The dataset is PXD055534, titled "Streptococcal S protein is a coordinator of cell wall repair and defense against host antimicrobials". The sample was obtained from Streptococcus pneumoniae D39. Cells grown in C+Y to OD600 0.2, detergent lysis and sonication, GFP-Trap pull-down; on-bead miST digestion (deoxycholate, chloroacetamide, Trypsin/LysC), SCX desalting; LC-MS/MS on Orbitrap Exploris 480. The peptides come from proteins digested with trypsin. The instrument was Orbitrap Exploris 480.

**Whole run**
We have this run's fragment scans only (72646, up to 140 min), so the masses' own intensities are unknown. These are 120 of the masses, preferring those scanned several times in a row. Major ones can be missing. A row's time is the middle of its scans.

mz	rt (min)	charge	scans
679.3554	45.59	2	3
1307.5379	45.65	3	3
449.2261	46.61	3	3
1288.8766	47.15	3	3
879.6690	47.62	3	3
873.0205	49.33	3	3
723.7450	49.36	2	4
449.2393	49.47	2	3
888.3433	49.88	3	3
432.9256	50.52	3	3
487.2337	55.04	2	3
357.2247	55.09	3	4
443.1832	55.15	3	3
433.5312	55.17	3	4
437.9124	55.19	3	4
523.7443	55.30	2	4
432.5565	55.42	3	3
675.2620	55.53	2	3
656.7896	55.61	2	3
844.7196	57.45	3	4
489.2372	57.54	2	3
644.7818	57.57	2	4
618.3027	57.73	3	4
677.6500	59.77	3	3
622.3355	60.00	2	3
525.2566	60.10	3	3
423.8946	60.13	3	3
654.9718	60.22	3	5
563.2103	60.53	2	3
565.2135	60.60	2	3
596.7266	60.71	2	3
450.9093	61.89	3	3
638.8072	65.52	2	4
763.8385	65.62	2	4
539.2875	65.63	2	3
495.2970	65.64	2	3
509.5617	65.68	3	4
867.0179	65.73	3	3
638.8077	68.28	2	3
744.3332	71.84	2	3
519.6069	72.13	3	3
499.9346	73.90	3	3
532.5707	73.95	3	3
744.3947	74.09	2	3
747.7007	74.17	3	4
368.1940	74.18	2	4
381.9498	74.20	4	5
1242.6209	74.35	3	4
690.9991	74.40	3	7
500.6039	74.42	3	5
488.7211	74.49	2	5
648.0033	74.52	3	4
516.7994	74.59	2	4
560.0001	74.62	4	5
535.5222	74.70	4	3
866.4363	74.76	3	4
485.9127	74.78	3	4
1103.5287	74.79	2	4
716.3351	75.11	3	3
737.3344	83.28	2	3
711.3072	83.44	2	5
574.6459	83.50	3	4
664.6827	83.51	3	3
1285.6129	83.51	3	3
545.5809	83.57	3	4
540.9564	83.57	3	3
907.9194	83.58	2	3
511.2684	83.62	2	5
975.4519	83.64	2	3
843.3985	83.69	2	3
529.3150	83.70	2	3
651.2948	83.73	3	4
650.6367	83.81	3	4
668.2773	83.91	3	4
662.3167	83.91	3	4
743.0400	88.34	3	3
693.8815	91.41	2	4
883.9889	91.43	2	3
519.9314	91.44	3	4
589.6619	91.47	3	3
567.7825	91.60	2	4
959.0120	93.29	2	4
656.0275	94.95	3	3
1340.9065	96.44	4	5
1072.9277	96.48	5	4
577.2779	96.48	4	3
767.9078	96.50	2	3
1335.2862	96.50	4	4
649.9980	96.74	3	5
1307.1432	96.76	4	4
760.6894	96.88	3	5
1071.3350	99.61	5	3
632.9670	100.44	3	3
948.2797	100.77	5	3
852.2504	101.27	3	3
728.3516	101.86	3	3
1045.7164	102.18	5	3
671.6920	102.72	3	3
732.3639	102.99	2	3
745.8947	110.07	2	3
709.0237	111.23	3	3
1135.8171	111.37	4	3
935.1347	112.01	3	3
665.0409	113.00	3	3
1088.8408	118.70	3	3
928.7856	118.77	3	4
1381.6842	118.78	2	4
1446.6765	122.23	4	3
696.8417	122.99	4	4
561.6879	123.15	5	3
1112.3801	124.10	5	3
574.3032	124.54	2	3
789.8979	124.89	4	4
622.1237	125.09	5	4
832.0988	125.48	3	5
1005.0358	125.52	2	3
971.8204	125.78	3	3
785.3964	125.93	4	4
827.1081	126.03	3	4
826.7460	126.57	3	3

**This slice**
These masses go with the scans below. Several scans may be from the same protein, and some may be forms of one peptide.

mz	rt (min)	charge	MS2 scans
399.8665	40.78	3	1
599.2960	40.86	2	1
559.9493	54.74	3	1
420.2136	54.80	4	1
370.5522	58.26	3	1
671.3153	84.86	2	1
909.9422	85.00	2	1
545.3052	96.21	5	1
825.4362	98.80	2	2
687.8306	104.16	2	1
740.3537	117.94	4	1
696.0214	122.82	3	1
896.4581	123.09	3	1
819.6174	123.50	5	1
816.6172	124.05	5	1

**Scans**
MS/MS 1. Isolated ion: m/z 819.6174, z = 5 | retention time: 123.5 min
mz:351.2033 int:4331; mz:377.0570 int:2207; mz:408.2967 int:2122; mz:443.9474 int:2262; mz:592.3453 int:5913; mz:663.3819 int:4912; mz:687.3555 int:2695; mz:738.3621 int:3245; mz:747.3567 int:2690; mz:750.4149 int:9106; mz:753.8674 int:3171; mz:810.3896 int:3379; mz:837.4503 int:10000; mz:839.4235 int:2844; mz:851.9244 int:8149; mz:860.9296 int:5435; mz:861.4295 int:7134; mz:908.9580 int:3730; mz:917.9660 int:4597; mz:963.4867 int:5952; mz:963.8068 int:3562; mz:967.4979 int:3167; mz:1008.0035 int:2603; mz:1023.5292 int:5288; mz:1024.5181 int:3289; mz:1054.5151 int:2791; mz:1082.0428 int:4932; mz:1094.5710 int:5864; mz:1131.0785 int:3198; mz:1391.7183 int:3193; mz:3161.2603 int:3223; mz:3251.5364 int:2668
Call: NIESGIAHIHATFNNTIVM[+15.9949]ITDVHGNAIAWSSAGALGFK
Assignment confidence: highly likely
Peak labels:
mz:351.2033 int:4331 y(3); mz:377.0570 int:2207 none; mz:408.2967 int:2122 none; mz:443.9474 int:2262 none; mz:592.3453 int:5913 y(6); mz:663.3819 int:4912 y(7); mz:687.3555 int:2695 b(13)-18^2; mz:738.3621 int:3245 none; mz:747.3567 int:2690 none; mz:750.4149 int:9106 y(8); mz:753.8674 int:3171 none; mz:810.3896 int:3379 b(15)^2; mz:837.4503 int:10000 y(9); mz:839.4235 int:2844 none; mz:851.9244 int:8149 b(16)-18^2; mz:860.9296 int:5435 b(16)^2; mz:861.4295 int:7134 b(16)^2 13C; mz:908.9580 int:3730 b(17)-17^2; mz:917.9660 int:4597 none; mz:963.4867 int:5952 none; mz:963.8068 int:3562 none; mz:967.4979 int:3167 none; mz:1008.0035 int:2603 none; mz:1023.5292 int:5288 y(10); mz:1024.5181 int:3289 b(29)^3; mz:1054.5151 int:2791 none; mz:1082.0428 int:4932 none; mz:1094.5710 int:5864 y(11); mz:1131.0785 int:3198 y(22)^2; mz:1391.7183 int:3193 b(13); mz:3161.2603 int:3223 none; mz:3251.5364 int:2668 none

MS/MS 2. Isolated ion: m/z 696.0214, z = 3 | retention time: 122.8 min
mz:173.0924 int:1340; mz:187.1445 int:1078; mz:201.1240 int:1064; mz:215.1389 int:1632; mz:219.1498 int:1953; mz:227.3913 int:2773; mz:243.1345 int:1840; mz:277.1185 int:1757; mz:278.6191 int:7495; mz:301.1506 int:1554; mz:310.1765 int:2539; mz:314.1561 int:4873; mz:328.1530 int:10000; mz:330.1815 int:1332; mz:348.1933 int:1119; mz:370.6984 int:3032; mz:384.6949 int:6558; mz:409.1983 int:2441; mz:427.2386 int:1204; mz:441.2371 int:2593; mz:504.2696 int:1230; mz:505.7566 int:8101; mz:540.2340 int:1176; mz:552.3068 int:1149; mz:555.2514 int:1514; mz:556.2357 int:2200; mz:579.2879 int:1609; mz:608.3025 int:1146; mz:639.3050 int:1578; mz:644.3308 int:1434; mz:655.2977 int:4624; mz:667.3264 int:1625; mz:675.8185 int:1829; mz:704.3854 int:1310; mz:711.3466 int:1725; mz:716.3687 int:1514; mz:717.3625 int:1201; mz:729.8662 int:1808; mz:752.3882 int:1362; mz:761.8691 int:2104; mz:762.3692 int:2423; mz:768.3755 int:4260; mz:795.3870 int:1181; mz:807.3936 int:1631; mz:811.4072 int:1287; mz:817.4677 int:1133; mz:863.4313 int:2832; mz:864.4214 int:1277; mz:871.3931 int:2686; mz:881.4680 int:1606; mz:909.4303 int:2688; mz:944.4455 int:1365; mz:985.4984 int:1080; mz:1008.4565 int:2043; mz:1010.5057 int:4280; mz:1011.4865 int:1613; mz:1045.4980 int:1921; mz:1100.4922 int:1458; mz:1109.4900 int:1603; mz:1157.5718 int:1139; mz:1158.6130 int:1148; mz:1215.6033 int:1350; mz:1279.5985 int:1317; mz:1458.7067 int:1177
Call: DLKPDFFVTLNGAYIEDK at M+1
Assignment confidence: more likely than not
Peak labels:
mz:173.0924 int:1340 none; mz:187.1445 int:1078 none; mz:201.1240 int:1064 a(2); mz:215.1389 int:1632 none; mz:219.1498 int:1953 none; mz:227.3913 int:2773 none; mz:243.1345 int:1840 none; mz:277.1185 int:1757 none; mz:278.6191 int:7495 none; mz:301.1506 int:1554 none; mz:310.1765 int:2539 none; mz:314.1561 int:4873 none; mz:328.1530 int:10000 none; mz:330.1815 int:1332 none; mz:348.1933 int:1119 none; mz:370.6984 int:3032 none; mz:384.6949 int:6558 none; mz:409.1983 int:2441 none; mz:427.2386 int:1204 none; mz:441.2371 int:2593 none; mz:504.2696 int:1230 y(4); mz:505.7566 int:8101 none; mz:540.2340 int:1176 none; mz:552.3068 int:1149 none; mz:555.2514 int:1514 none; mz:556.2357 int:2200 none; mz:579.2879 int:1609 none; mz:608.3025 int:1146 none; mz:639.3050 int:1578 none; mz:644.3308 int:1434 none; mz:655.2977 int:4624 none; mz:667.3264 int:1625 y(5); mz:675.8185 int:1829 none; mz:704.3854 int:1310 none; mz:711.3466 int:1725 none; mz:716.3687 int:1514 b(6); mz:717.3625 int:1201 none; mz:729.8662 int:1808 none; mz:752.3882 int:1362 none; mz:761.8691 int:2104 none; mz:762.3692 int:2423 none; mz:768.3755 int:4260 none; mz:795.3870 int:1181 y(7); mz:807.3936 int:1631 y(14)-18^2; mz:811.4072 int:1287 none; mz:817.4677 int:1133 none; mz:863.4313 int:2832 b(7); mz:864.4214 int:1277 none; mz:871.3931 int:2686 none; mz:881.4680 int:1606 none; mz:909.4303 int:2688 y(8); mz:944.4455 int:1365 none; mz:985.4984 int:1080 y(17)^2; mz:1008.4565 int:2043 none; mz:1010.5057 int:4280 none; mz:1011.4865 int:1613 none; mz:1045.4980 int:1921 none; mz:1100.4922 int:1458 none; mz:1109.4900 int:1603 none; mz:1157.5718 int:1139 none; mz:1158.6130 int:1148 b(10)-18; mz:1215.6033 int:1350 none; mz:1279.5985 int:1317 none; mz:1458.7067 int:1177 none

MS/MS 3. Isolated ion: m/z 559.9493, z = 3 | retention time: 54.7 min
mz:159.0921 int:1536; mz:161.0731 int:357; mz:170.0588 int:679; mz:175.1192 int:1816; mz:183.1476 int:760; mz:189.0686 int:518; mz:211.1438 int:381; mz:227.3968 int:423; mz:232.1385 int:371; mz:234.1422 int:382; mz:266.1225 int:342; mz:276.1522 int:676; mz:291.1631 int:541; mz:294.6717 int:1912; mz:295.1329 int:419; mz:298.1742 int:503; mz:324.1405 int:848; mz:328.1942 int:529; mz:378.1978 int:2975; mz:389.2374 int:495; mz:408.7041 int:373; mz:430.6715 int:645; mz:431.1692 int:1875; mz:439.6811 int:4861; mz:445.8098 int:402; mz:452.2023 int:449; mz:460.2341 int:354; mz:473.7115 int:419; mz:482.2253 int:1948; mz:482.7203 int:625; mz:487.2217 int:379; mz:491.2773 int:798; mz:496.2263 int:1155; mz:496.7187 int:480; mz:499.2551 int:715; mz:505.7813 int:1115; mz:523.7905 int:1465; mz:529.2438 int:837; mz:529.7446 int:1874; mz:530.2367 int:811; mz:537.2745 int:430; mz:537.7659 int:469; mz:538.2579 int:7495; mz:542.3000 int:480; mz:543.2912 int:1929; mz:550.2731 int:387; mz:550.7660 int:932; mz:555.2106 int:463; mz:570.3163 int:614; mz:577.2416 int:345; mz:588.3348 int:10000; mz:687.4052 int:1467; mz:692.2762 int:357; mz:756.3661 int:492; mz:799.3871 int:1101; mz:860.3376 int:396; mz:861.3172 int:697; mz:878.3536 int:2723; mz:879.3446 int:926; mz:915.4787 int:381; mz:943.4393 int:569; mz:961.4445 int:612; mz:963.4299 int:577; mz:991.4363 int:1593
Call: WHQHSSDIVPISGSK
Assignment confidence: almost certain
Peak labels:
mz:159.0921 int:1536 imm W; mz:161.0731 int:357 none; mz:170.0588 int:679 none; mz:175.1192 int:1816 none; mz:183.1476 int:760 internal-PI-28; mz:189.0686 int:518 none; mz:211.1438 int:381 internal-PI; mz:227.3968 int:423 none; mz:232.1385 int:371 none; mz:234.1422 int:382 y(2); mz:266.1225 int:342 internal-HQ; mz:276.1522 int:676 none; mz:291.1631 int:541 y(3); mz:294.6717 int:1912 y(6)^2; mz:295.1329 int:419 b(4)^2; mz:298.1742 int:503 internal-PIS; mz:324.1405 int:848 b(2); mz:328.1942 int:529 none; mz:378.1978 int:2975 y(4); mz:389.2374 int:495 none; mz:408.7041 int:373 none; mz:430.6715 int:645 b(7)-18^2; mz:431.1692 int:1875 b(7)-17^2; mz:439.6811 int:4861 b(7)^2; mz:445.8098 int:402 none; mz:452.2023 int:449 b(3); mz:460.2341 int:354 none; mz:473.7115 int:419 none; mz:482.2253 int:1948 none; mz:482.7203 int:625 none; mz:487.2217 int:379 b(8)-18^2; mz:491.2773 int:798 y(5); mz:496.2263 int:1155 b(8)^2; mz:496.7187 int:480 none; mz:499.2551 int:715 none; mz:505.7813 int:1115 none; mz:523.7905 int:1465 none; mz:529.2438 int:837 none; mz:529.7446 int:1874 none; mz:530.2367 int:811 none; mz:537.2745 int:430 none; mz:537.7659 int:469 none; mz:538.2579 int:7495 none; mz:542.3000 int:480 none; mz:543.2912 int:1929 none; mz:550.2731 int:387 none; mz:550.7660 int:932 none; mz:555.2106 int:463 none; mz:570.3163 int:614 y(6)-18; mz:577.2416 int:345 none; mz:588.3348 int:10000 y(6); mz:687.4052 int:1467 y(7); mz:692.2762 int:357 none; mz:756.3661 int:492 none; mz:799.3871 int:1101 none; mz:860.3376 int:396 b(7)-18; mz:861.3172 int:697 b(7)-17; mz:878.3536 int:2723 b(7); mz:879.3446 int:926 none; mz:915.4787 int:381 none; mz:943.4393 int:569 none; mz:961.4445 int:612 none; mz:963.4299 int:577 none; mz:991.4363 int:1593 b(8)

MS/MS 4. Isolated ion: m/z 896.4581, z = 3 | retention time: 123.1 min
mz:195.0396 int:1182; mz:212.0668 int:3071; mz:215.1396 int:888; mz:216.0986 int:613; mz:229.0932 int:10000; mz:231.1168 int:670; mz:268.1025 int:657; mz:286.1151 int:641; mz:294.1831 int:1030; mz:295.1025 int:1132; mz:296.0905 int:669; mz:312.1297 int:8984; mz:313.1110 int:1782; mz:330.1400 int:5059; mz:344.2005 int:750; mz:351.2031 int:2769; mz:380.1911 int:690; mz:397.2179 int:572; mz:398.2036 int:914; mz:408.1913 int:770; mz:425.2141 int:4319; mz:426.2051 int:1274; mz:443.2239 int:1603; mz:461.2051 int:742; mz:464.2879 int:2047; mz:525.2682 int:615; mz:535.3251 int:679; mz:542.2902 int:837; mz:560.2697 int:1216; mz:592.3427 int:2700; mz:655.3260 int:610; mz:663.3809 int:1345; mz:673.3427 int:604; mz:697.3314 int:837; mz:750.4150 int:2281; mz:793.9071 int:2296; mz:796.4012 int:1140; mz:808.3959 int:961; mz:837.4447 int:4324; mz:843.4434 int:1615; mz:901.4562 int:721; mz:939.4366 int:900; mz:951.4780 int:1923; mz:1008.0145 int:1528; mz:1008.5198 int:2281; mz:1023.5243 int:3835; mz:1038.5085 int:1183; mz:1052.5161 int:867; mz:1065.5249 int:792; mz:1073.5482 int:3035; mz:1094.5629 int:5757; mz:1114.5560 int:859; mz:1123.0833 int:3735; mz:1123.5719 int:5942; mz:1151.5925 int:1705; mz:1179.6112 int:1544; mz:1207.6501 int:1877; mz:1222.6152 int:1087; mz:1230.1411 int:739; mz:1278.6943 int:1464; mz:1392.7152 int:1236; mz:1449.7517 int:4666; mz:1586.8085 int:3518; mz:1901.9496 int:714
Compared with scan 1, the neutral mass is about 1406.70 Da lighter. Recurring here: scan 1's y(3), y(6), y(7), y(8), y(9), y(10) and y(11).
Call: NNTIVMITDVHGNAIAWSSAGALGFK
Assignment confidence: almost certain
Peak labels:
mz:195.0396 int:1182 none; mz:212.0668 int:3071 b(2)-17; mz:215.1396 int:888 internal-TI; mz:216.0986 int:613 internal-NT; mz:229.0932 int:10000 b(2); mz:231.1168 int:670 internal-VM; mz:268.1025 int:657 none; mz:286.1151 int:641 none; mz:294.1831 int:1030 y(2); mz:295.1025 int:1132 none; mz:296.0905 int:669 none; mz:312.1297 int:8984 b(3)-18; mz:313.1110 int:1782 b(3)-17; mz:330.1400 int:5059 b(3); mz:344.2005 int:750 internal-IVM; mz:351.2031 int:2769 y(3); mz:380.1911 int:690 none; mz:397.2179 int:572 none; mz:398.2036 int:914 none; mz:408.1913 int:770 none; mz:425.2141 int:4319 b(4)-18; mz:426.2051 int:1274 b(4)-17; mz:443.2239 int:1603 b(4); mz:461.2051 int:742 internal-MITD; mz:464.2879 int:2047 y(4); mz:525.2682 int:615 b(5)-17; mz:535.3251 int:679 y(5); mz:542.2902 int:837 b(5); mz:560.2697 int:1216 none; mz:592.3427 int:2700 y(6); mz:655.3260 int:610 b(6)-18; mz:663.3809 int:1345 y(7); mz:673.3427 int:604 b(6); mz:697.3314 int:837 none; mz:750.4150 int:2281 y(8); mz:793.9071 int:2296 y(16)^2; mz:796.4012 int:1140 none; mz:808.3959 int:961 none; mz:837.4447 int:4324 y(9); mz:843.4434 int:1615 y(17)^2; mz:901.4562 int:721 none; mz:939.4366 int:900 none; mz:951.4780 int:1923 y(19)^2; mz:1008.0145 int:1528 y(20)^2; mz:1008.5198 int:2281 y(20)^2 13C; mz:1023.5243 int:3835 y(10); mz:1038.5085 int:1183 none; mz:1052.5161 int:867 none; mz:1065.5249 int:792 none; mz:1073.5482 int:3035 y(21)^2; mz:1094.5629 int:5757 y(11); mz:1114.5560 int:859 y(22)-17^2; mz:1123.0833 int:3735 y(22)^2; mz:1123.5719 int:5942 none; mz:1151.5925 int:1705 none; mz:1179.6112 int:1544 y(23)^2; mz:1207.6501 int:1877 y(12); mz:1222.6152 int:1087 none; mz:1230.1411 int:739 y(24)^2; mz:1278.6943 int:1464 y(13); mz:1392.7152 int:1236 y(14); mz:1449.7517 int:4666 y(15); mz:1586.8085 int:3518 y(16); mz:1901.9496 int:714 y(19)

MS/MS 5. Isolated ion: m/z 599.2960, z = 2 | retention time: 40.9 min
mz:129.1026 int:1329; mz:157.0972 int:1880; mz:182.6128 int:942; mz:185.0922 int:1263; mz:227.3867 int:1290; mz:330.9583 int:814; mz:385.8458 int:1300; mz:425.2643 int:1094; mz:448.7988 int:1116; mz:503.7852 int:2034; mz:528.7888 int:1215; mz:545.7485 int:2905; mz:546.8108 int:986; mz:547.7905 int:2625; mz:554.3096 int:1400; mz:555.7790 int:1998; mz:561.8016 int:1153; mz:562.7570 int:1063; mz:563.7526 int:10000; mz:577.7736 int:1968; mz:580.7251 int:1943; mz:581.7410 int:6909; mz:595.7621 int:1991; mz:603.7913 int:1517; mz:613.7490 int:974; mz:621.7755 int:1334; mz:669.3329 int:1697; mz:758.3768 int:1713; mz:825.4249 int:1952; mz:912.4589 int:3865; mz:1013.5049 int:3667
Call: SPTSGVDEHLR
Assignment confidence: almost certain
Peak labels:
mz:129.1026 int:1329 none; mz:157.0972 int:1880 a(2); mz:182.6128 int:942 none; mz:185.0922 int:1263 b(2); mz:227.3867 int:1290 none; mz:330.9583 int:814 none; mz:385.8458 int:1300 none; mz:425.2643 int:1094 y(3); mz:448.7988 int:1116 none; mz:503.7852 int:2034 none; mz:528.7888 int:1215 none; mz:545.7485 int:2905 none; mz:546.8108 int:986 none; mz:547.7905 int:2625 none; mz:554.3096 int:1400 y(4); mz:555.7790 int:1998 y(10)^2; mz:561.8016 int:1153 none; mz:562.7570 int:1063 none; mz:563.7526 int:10000 none; mz:577.7736 int:1968 none; mz:580.7251 int:1943 none; mz:581.7410 int:6909 none; mz:595.7621 int:1991 none; mz:603.7913 int:1517 none; mz:613.7490 int:974 none; mz:621.7755 int:1334 none; mz:669.3329 int:1697 y(5); mz:758.3768 int:1713 none; mz:825.4249 int:1952 y(7); mz:912.4589 int:3865 y(8); mz:1013.5049 int:3667 y(9)

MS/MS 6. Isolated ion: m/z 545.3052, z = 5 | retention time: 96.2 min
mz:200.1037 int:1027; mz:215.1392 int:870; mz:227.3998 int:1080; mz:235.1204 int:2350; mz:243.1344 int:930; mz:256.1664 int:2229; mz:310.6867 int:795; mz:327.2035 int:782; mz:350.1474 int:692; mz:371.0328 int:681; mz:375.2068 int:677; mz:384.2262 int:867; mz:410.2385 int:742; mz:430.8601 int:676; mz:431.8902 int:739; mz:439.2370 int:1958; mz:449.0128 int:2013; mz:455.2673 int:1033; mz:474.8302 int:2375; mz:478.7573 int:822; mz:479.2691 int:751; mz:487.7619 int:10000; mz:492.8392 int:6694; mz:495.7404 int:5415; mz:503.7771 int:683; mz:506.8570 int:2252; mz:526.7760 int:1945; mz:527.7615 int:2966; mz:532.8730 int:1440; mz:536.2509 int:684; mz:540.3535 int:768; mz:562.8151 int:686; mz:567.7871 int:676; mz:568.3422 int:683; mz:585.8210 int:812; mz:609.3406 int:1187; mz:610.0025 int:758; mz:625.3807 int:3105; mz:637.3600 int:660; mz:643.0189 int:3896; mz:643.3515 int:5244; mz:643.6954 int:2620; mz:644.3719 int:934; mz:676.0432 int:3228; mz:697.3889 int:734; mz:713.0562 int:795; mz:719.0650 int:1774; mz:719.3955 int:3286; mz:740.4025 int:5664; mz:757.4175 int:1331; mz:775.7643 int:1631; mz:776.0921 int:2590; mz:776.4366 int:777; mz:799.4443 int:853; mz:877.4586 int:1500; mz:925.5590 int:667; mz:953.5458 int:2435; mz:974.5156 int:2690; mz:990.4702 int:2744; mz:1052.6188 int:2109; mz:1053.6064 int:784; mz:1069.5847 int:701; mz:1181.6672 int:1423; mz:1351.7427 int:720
Call: ALAAAGLEVTAIRDVTPVPHN[+0.9840]GARPPK
Assignment confidence: almost certain
Peak labels:
mz:200.1037 int:1027 internal-AAG; mz:215.1392 int:870 none; mz:227.3998 int:1080 none; mz:235.1204 int:2350 none; mz:243.1344 int:930 none; mz:256.1664 int:2229 b(3); mz:310.6867 int:795 none; mz:327.2035 int:782 b(4); mz:350.1474 int:692 internal-PHN[+0.9840]; mz:371.0328 int:681 none; mz:375.2068 int:677 none; mz:384.2262 int:867 none; mz:410.2385 int:742 none; mz:430.8601 int:676 none; mz:431.8902 int:739 none; mz:439.2370 int:1958 y(8)^2; mz:449.0128 int:2013 none; mz:455.2673 int:1033 b(6); mz:474.8302 int:2375 none; mz:478.7573 int:822 none; mz:479.2691 int:751 none; mz:487.7619 int:10000 y(9)^2; mz:492.8392 int:6694 none; mz:495.7404 int:5415 none; mz:503.7771 int:683 none; mz:506.8570 int:2252 none; mz:526.7760 int:1945 none; mz:527.7615 int:2966 none; mz:532.8730 int:1440 none; mz:536.2509 int:684 none; mz:540.3535 int:768 a(7); mz:562.8151 int:686 none; mz:567.7871 int:676 none; mz:568.3422 int:683 b(7); mz:585.8210 int:812 y(11)^2; mz:609.3406 int:1187 y(17)^3; mz:610.0025 int:758 none; mz:625.3807 int:3105 y(6); mz:637.3600 int:660 none; mz:643.0189 int:3896 y(18)^3; mz:643.3515 int:5244 y(18)^3 13C; mz:643.6954 int:2620 none; mz:644.3719 int:934 none; mz:676.0432 int:3228 y(19)^3; mz:697.3889 int:734 b(8); mz:713.0562 int:795 none; mz:719.0650 int:1774 b(22)^3; mz:719.3955 int:3286 b(22)^3 13C; mz:740.4025 int:5664 y(7); mz:757.4175 int:1331 none; mz:775.7643 int:1631 y(22)^3; mz:776.0921 int:2590 y(22)^3 13C; mz:776.4366 int:777 none; mz:799.4443 int:853 y(23)^3; mz:877.4586 int:1500 y(8); mz:925.5590 int:667 none; mz:953.5458 int:2435 none; mz:974.5156 int:2690 y(9); mz:990.4702 int:2744 none; mz:1052.6188 int:2109 none; mz:1053.6064 int:784 none; mz:1069.5847 int:701 b(22)-17^2; mz:1181.6672 int:1423 none; mz:1351.7427 int:720 none

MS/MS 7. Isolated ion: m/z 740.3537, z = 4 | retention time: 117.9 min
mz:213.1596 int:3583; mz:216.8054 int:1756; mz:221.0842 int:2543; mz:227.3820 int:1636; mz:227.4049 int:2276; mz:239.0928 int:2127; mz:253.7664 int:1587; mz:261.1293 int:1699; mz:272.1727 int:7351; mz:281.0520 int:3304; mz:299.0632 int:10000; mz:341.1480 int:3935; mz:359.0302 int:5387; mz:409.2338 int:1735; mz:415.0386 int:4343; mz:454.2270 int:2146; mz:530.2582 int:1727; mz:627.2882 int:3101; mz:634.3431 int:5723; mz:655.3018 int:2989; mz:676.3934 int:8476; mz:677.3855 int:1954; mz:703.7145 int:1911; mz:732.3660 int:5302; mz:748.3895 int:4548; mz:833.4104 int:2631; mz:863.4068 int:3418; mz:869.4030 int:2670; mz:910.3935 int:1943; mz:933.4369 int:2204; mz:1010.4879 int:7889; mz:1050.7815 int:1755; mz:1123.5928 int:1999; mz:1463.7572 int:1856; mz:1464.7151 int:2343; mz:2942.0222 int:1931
Call: VIFTADGEFLEDGTPDQIFDNPQHPR
Assignment confidence: highly likely
Peak labels:
mz:213.1596 int:3583 b(2); mz:216.8054 int:1756 none; mz:221.0842 int:2543 none; mz:227.3820 int:1636 none; mz:227.4049 int:2276 none; mz:239.0928 int:2127 none; mz:253.7664 int:1587 none; mz:261.1293 int:1699 none; mz:272.1727 int:7351 y(2); mz:281.0520 int:3304 none; mz:299.0632 int:10000 none; mz:341.1480 int:3935 internal-PDQ; mz:359.0302 int:5387 none; mz:409.2338 int:1735 y(3); mz:415.0386 int:4343 none; mz:454.2270 int:2146 none; mz:530.2582 int:1727 none; mz:627.2882 int:3101 none; mz:634.3431 int:5723 y(5); mz:655.3018 int:2989 none; mz:676.3934 int:8476 none; mz:677.3855 int:1954 none; mz:703.7145 int:1911 none; mz:732.3660 int:5302 y(12)^2; mz:748.3895 int:4548 y(6); mz:833.4104 int:2631 b(8); mz:863.4068 int:3418 y(7); mz:869.4030 int:2670 none; mz:910.3935 int:1943 none; mz:933.4369 int:2204 y(16)^2; mz:1010.4879 int:7889 y(8); mz:1050.7815 int:1755 none; mz:1123.5928 int:1999 y(9); mz:1463.7572 int:1856 none; mz:1464.7151 int:2343 none; mz:2942.0222 int:1931 none

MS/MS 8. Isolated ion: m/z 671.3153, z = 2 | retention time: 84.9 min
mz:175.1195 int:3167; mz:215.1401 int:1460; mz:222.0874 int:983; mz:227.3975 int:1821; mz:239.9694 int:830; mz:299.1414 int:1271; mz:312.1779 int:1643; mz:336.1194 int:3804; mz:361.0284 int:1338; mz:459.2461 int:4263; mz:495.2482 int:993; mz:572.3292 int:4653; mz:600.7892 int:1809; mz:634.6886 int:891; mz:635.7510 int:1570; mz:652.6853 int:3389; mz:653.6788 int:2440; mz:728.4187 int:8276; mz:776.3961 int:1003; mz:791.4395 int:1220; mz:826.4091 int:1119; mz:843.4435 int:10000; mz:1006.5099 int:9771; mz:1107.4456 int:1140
Call: DGYYDGVIFHR
Assignment confidence: almost certain
Peak labels:
mz:175.1195 int:3167 y(1); mz:215.1401 int:1460 none; mz:222.0874 int:983 none; mz:227.3975 int:1821 none; mz:239.9694 int:830 none; mz:299.1414 int:1271 none; mz:312.1779 int:1643 y(2); mz:336.1194 int:3804 b(3); mz:361.0284 int:1338 none; mz:459.2461 int:4263 y(3); mz:495.2482 int:993 y(8)-17^2; mz:572.3292 int:4653 y(4); mz:600.7892 int:1809 none; mz:634.6886 int:891 none; mz:635.7510 int:1570 none; mz:652.6853 int:3389 none; mz:653.6788 int:2440 none; mz:728.4187 int:8276 y(6); mz:776.3961 int:1003 none; mz:791.4395 int:1220 none; mz:826.4091 int:1119 none; mz:843.4435 int:10000 y(7); mz:1006.5099 int:9771 y(8); mz:1107.4456 int:1140 none

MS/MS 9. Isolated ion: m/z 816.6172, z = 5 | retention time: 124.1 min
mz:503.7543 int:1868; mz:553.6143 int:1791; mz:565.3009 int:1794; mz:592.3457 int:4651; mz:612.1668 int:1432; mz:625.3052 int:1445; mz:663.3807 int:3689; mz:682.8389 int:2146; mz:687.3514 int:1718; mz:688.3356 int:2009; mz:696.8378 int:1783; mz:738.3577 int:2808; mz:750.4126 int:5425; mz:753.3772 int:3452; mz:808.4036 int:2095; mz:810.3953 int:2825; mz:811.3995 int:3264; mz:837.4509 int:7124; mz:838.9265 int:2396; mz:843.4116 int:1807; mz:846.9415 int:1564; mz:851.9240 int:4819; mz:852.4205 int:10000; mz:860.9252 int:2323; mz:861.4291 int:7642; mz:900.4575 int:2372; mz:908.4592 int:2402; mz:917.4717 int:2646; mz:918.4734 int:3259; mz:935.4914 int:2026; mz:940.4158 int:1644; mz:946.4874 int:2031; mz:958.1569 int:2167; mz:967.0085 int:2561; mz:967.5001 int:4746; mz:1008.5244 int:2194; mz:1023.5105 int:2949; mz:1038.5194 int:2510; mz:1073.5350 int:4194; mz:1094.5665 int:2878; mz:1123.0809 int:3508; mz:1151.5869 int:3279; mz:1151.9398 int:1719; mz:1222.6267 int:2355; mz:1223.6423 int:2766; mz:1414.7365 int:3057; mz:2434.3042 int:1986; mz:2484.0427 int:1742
Call: NIESGIAHIHATFNNTIVMITDVHGNAIAWSSAGALGFK at M+1
Assignment confidence: highly likely
Peak labels:
mz:503.7543 int:1868 y(10)-17^2; mz:553.6143 int:1791 none; mz:565.3009 int:1794 none; mz:592.3457 int:4651 y(6); mz:612.1668 int:1432 none; mz:625.3052 int:1445 none; mz:663.3807 int:3689 y(7); mz:682.8389 int:2146 none; mz:687.3514 int:1718 b(13)-18^2; mz:688.3356 int:2009 none; mz:696.8378 int:1783 none; mz:738.3577 int:2808 none; mz:750.4126 int:5425 y(8); mz:753.3772 int:3452 b(14)^2; mz:808.4036 int:2095 none; mz:810.3953 int:2825 b(15)^2; mz:811.3995 int:3264 none; mz:837.4509 int:7124 y(9); mz:838.9265 int:2396 none; mz:843.4116 int:1807 none; mz:846.9415 int:1564 none; mz:851.9240 int:4819 b(16)-18^2; mz:852.4205 int:10000 b(16)-17^2; mz:860.9252 int:2323 b(16)^2; mz:861.4291 int:7642 b(16)^2 13C; mz:900.4575 int:2372 none; mz:908.4592 int:2402 b(17)-18^2; mz:917.4717 int:2646 b(17)^2; mz:918.4734 int:3259 b(9)-17; mz:935.4914 int:2026 b(9); mz:940.4158 int:1644 none; mz:946.4874 int:2031 none; mz:958.1569 int:2167 none; mz:967.0085 int:2561 b(18)^2; mz:967.5001 int:4746 none; mz:1008.5244 int:2194 none; mz:1023.5105 int:2949 y(10); mz:1038.5194 int:2510 none; mz:1073.5350 int:4194 y(21)^2; mz:1094.5665 int:2878 y(11); mz:1123.0809 int:3508 y(22)^2; mz:1151.5869 int:3279 none; mz:1151.9398 int:1719 none; mz:1222.6267 int:2355 none; mz:1223.6423 int:2766 none; mz:1414.7365 int:3057 none; mz:2434.3042 int:1986 none; mz:2484.0427 int:1742 none

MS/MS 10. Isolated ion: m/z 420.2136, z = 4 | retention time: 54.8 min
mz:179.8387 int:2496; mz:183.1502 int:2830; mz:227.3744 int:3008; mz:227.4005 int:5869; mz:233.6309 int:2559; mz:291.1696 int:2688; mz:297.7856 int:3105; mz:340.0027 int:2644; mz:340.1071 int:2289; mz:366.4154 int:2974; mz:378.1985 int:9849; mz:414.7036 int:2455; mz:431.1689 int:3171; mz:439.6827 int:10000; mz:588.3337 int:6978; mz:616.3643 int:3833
The same neutral mass as scan 3, in a different charge state and at about the same time. The peaks in common include that scan's b(7)^2, y(3), y(4) and y(6).
Call: WHQHSSDIVPISGSK
Assignment confidence: highly likely
Peak labels:
mz:179.8387 int:2496 none; mz:183.1502 int:2830 none; mz:227.3744 int:3008 none; mz:227.4005 int:5869 none; mz:233.6309 int:2559 none; mz:291.1696 int:2688 y(3); mz:297.7856 int:3105 none; mz:340.0027 int:2644 none; mz:340.1071 int:2289 none; mz:366.4154 int:2974 none; mz:378.1985 int:9849 y(4); mz:414.7036 int:2455 none; mz:431.1689 int:3171 b(7)-17^2; mz:439.6827 int:10000 b(7)^2; mz:588.3337 int:6978 y(6); mz:616.3643 int:3833 none

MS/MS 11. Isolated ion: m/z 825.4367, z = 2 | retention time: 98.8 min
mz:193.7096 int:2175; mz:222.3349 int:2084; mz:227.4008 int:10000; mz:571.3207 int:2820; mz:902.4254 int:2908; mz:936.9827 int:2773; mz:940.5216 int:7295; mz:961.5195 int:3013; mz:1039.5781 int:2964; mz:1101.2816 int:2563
Call: LGYNYVQLQPIADR
Assignment confidence: about even
Peak labels:
mz:193.7096 int:2175 none; mz:222.3349 int:2084 none; mz:227.4008 int:10000 none; mz:571.3207 int:2820 y(5); mz:902.4254 int:2908 none; mz:936.9827 int:2773 none; mz:940.5216 int:7295 y(8); mz:961.5195 int:3013 none; mz:1039.5781 int:2964 y(9); mz:1101.2816 int:2563 none

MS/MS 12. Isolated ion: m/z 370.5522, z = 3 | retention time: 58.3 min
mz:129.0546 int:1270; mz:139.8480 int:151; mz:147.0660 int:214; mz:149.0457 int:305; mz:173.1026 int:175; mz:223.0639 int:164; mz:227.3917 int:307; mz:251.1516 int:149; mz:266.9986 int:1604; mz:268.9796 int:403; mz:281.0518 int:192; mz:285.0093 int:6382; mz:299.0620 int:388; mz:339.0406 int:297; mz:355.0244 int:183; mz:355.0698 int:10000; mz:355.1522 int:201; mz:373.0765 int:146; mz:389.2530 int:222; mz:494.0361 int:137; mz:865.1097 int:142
Call: no confident match

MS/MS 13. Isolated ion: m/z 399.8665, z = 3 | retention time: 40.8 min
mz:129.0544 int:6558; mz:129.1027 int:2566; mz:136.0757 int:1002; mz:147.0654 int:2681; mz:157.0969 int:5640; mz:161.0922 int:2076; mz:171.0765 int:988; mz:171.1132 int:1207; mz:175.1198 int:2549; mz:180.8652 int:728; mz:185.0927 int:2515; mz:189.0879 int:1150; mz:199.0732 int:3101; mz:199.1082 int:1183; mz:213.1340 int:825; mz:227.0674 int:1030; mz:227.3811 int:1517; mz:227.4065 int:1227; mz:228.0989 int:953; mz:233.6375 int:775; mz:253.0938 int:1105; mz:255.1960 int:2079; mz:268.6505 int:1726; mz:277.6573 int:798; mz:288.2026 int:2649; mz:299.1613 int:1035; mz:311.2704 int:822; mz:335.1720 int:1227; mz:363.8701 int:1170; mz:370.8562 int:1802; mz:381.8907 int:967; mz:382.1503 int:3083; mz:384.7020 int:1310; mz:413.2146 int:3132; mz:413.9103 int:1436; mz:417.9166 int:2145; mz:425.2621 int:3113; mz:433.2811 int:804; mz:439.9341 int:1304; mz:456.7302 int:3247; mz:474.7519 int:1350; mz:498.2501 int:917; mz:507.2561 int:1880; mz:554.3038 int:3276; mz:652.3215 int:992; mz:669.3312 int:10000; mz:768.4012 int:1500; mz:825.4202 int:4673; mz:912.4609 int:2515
The same neutral mass as scan 5, at another charge and at about the same time. Shared peaks include scan 5's b(2), y(3), y(4), y(5), y(7) and y(8).
Call: SPTSGVDEHLR
Assignment confidence: almost certain
Peak labels:
mz:129.0544 int:6558 none; mz:129.1027 int:2566 none; mz:136.0757 int:1002 none; mz:147.0654 int:2681 none; mz:157.0969 int:5640 a(2); mz:161.0922 int:2076 internal-TS-28; mz:171.0765 int:988 internal-TS-18; mz:171.1132 int:1207 internal-PT-28; mz:175.1198 int:2549 y(1); mz:180.8652 int:728 none; mz:185.0927 int:2515 b(2); mz:189.0879 int:1150 internal-TS; mz:199.0732 int:3101 none; mz:199.1082 int:1183 internal-PT; mz:213.1340 int:825 y(3)^2; mz:227.0674 int:1030 none; mz:227.3811 int:1517 none; mz:227.4065 int:1227 none; mz:228.0989 int:953 none; mz:233.6375 int:775 none; mz:253.0938 int:1105 none; mz:255.1960 int:2079 none; mz:268.6505 int:1726 y(4)-18^2; mz:277.6573 int:798 y(4)^2; mz:288.2026 int:2649 y(2); mz:299.1613 int:1035 none; mz:311.2704 int:822 none; mz:335.1720 int:1227 y(5)^2; mz:363.8701 int:1170 none; mz:370.8562 int:1802 y(10)^3; mz:381.8907 int:967 none; mz:382.1503 int:3083 none; mz:384.7020 int:1310 y(6)^2; mz:413.2146 int:3132 y(7)^2; mz:413.9103 int:1436 none; mz:417.9166 int:2145 none; mz:425.2621 int:3113 y(3); mz:433.2811 int:804 none; mz:439.9341 int:1304 none; mz:456.7302 int:3247 y(8)^2; mz:474.7519 int:1350 none; mz:498.2501 int:917 y(9)-18^2; mz:507.2561 int:1880 y(9)^2; mz:554.3038 int:3276 y(4); mz:652.3215 int:992 none; mz:669.3312 int:10000 y(5); mz:768.4012 int:1500 y(6); mz:825.4202 int:4673 y(7); mz:912.4609 int:2515 y(8)

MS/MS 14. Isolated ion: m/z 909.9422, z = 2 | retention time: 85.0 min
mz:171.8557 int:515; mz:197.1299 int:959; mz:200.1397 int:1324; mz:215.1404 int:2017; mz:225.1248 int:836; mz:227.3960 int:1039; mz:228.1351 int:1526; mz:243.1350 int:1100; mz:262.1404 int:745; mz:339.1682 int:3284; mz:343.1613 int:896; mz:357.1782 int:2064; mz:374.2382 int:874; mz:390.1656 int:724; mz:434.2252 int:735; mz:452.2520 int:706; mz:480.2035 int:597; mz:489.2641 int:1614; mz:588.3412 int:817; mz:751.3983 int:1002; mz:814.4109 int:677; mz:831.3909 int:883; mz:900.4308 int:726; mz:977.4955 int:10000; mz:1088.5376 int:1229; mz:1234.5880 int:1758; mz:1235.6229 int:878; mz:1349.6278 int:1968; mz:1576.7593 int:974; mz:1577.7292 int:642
Call: EINLDEQPEYVDQVK
Assignment confidence: almost certain
Peak labels:
mz:171.8557 int:515 none; mz:197.1299 int:959 none; mz:200.1397 int:1324 internal-IN-28; mz:215.1404 int:2017 a(2); mz:225.1248 int:836 b(2)-18; mz:227.3960 int:1039 none; mz:228.1351 int:1526 internal-IN; mz:243.1350 int:1100 b(2); mz:262.1404 int:745 none; mz:339.1682 int:3284 b(3)-18; mz:343.1613 int:896 internal-NLD; mz:357.1782 int:2064 b(3); mz:374.2382 int:874 y(3); mz:390.1656 int:724 internal-PEY; mz:434.2252 int:735 none; mz:452.2520 int:706 b(4)-18; mz:480.2035 int:597 none; mz:489.2641 int:1614 y(4); mz:588.3412 int:817 y(5); mz:751.3983 int:1002 y(6); mz:814.4109 int:677 none; mz:831.3909 int:883 none; mz:900.4308 int:726 none; mz:977.4955 int:10000 y(8); mz:1088.5376 int:1229 y(9)-17; mz:1234.5880 int:1758 y(10); mz:1235.6229 int:878 none; mz:1349.6278 int:1968 y(11); mz:1576.7593 int:974 y(13); mz:1577.7292 int:642 none

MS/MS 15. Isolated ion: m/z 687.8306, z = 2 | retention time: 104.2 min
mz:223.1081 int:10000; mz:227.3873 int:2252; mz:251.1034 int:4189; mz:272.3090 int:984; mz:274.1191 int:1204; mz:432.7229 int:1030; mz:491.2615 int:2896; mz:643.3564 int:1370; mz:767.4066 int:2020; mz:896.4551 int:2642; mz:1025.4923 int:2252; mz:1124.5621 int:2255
Call: SYVEEYISWAK
Assignment confidence: almost certain
Peak labels:
mz:223.1081 int:10000 a(2); mz:227.3873 int:2252 none; mz:251.1034 int:4189 b(2); mz:272.3090 int:984 none; mz:274.1191 int:1204 internal-SW; mz:432.7229 int:1030 none; mz:491.2615 int:2896 y(4); mz:643.3564 int:1370 none; mz:767.4066 int:2020 y(6); mz:896.4551 int:2642 y(7); mz:1025.4923 int:2252 y(8); mz:1124.5621 int:2255 y(9)

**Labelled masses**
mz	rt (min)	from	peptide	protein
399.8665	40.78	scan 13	SPTSGVDEHLR	pulA
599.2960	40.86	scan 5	SPTSGVDEHLR	pulA
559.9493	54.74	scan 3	WHQHSSDIVPISGSK	peptidylprolyl isomerase (A0A0H2ZLJ0)
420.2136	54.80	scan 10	WHQHSSDIVPISGSK	peptidylprolyl isomerase (A0A0H2ZLJ0)
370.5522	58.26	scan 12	no label	-
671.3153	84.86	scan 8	DGYYDGVIFHR	peptidylprolyl isomerase (A0A0H2ZLJ0)
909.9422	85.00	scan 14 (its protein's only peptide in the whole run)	EINLDEQPEYVDQVK	nrdH (rests on one peptide)
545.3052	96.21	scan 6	ALAAAGLEVTAIRDVTPVPHN[+0.9840]GARPPK	rpsK
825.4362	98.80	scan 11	LGYNYVQLQPIADR (uncertain)	pulA, if the peptide is right
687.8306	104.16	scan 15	SYVEEYISWAK	peptidylprolyl isomerase (A0A0H2ZLJ0)
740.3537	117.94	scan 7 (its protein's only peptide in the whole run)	VIFTADGEFLEDGTPDQIFDNPQHPR	Amino acid ABC transporter, ATP-binding protein (A0A0H2ZPL5) (rests on one peptide)
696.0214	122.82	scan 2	DLKPDFFVTLNGAYIEDK at M+1 (uncertain)	peptidylprolyl isomerase (A0A0H2ZLJ0), if the peptide is right
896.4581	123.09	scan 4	NNTIVMITDVHGNAIAWSSAGALGFK	rpsK
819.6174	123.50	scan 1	NIESGIAHIHATFNNTIVM[+15.9949]ITDVHGNAIAWSSAGALGFK	rpsK
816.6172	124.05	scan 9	NIESGIAHIHATFNNTIVMITDVHGNAIAWSSAGALGFK at M+1	rpsK

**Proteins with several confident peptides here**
- Scans 1, 4, 6 and 9: 3 peptides of Small ribosomal subunit protein uS11 (rpsK, Q04ML2). These scans cover residues 13-51 and 97-123 of its 127 residues.
- Scans 3, 8, 10 and 15: 3 peptides of peptidylprolyl isomerase (SPD_1367, A0A0H2ZLJ0). These scans cover residues 96-106, 180-194 and 317-327 of its 466 residues. Scan 2 may belong here too.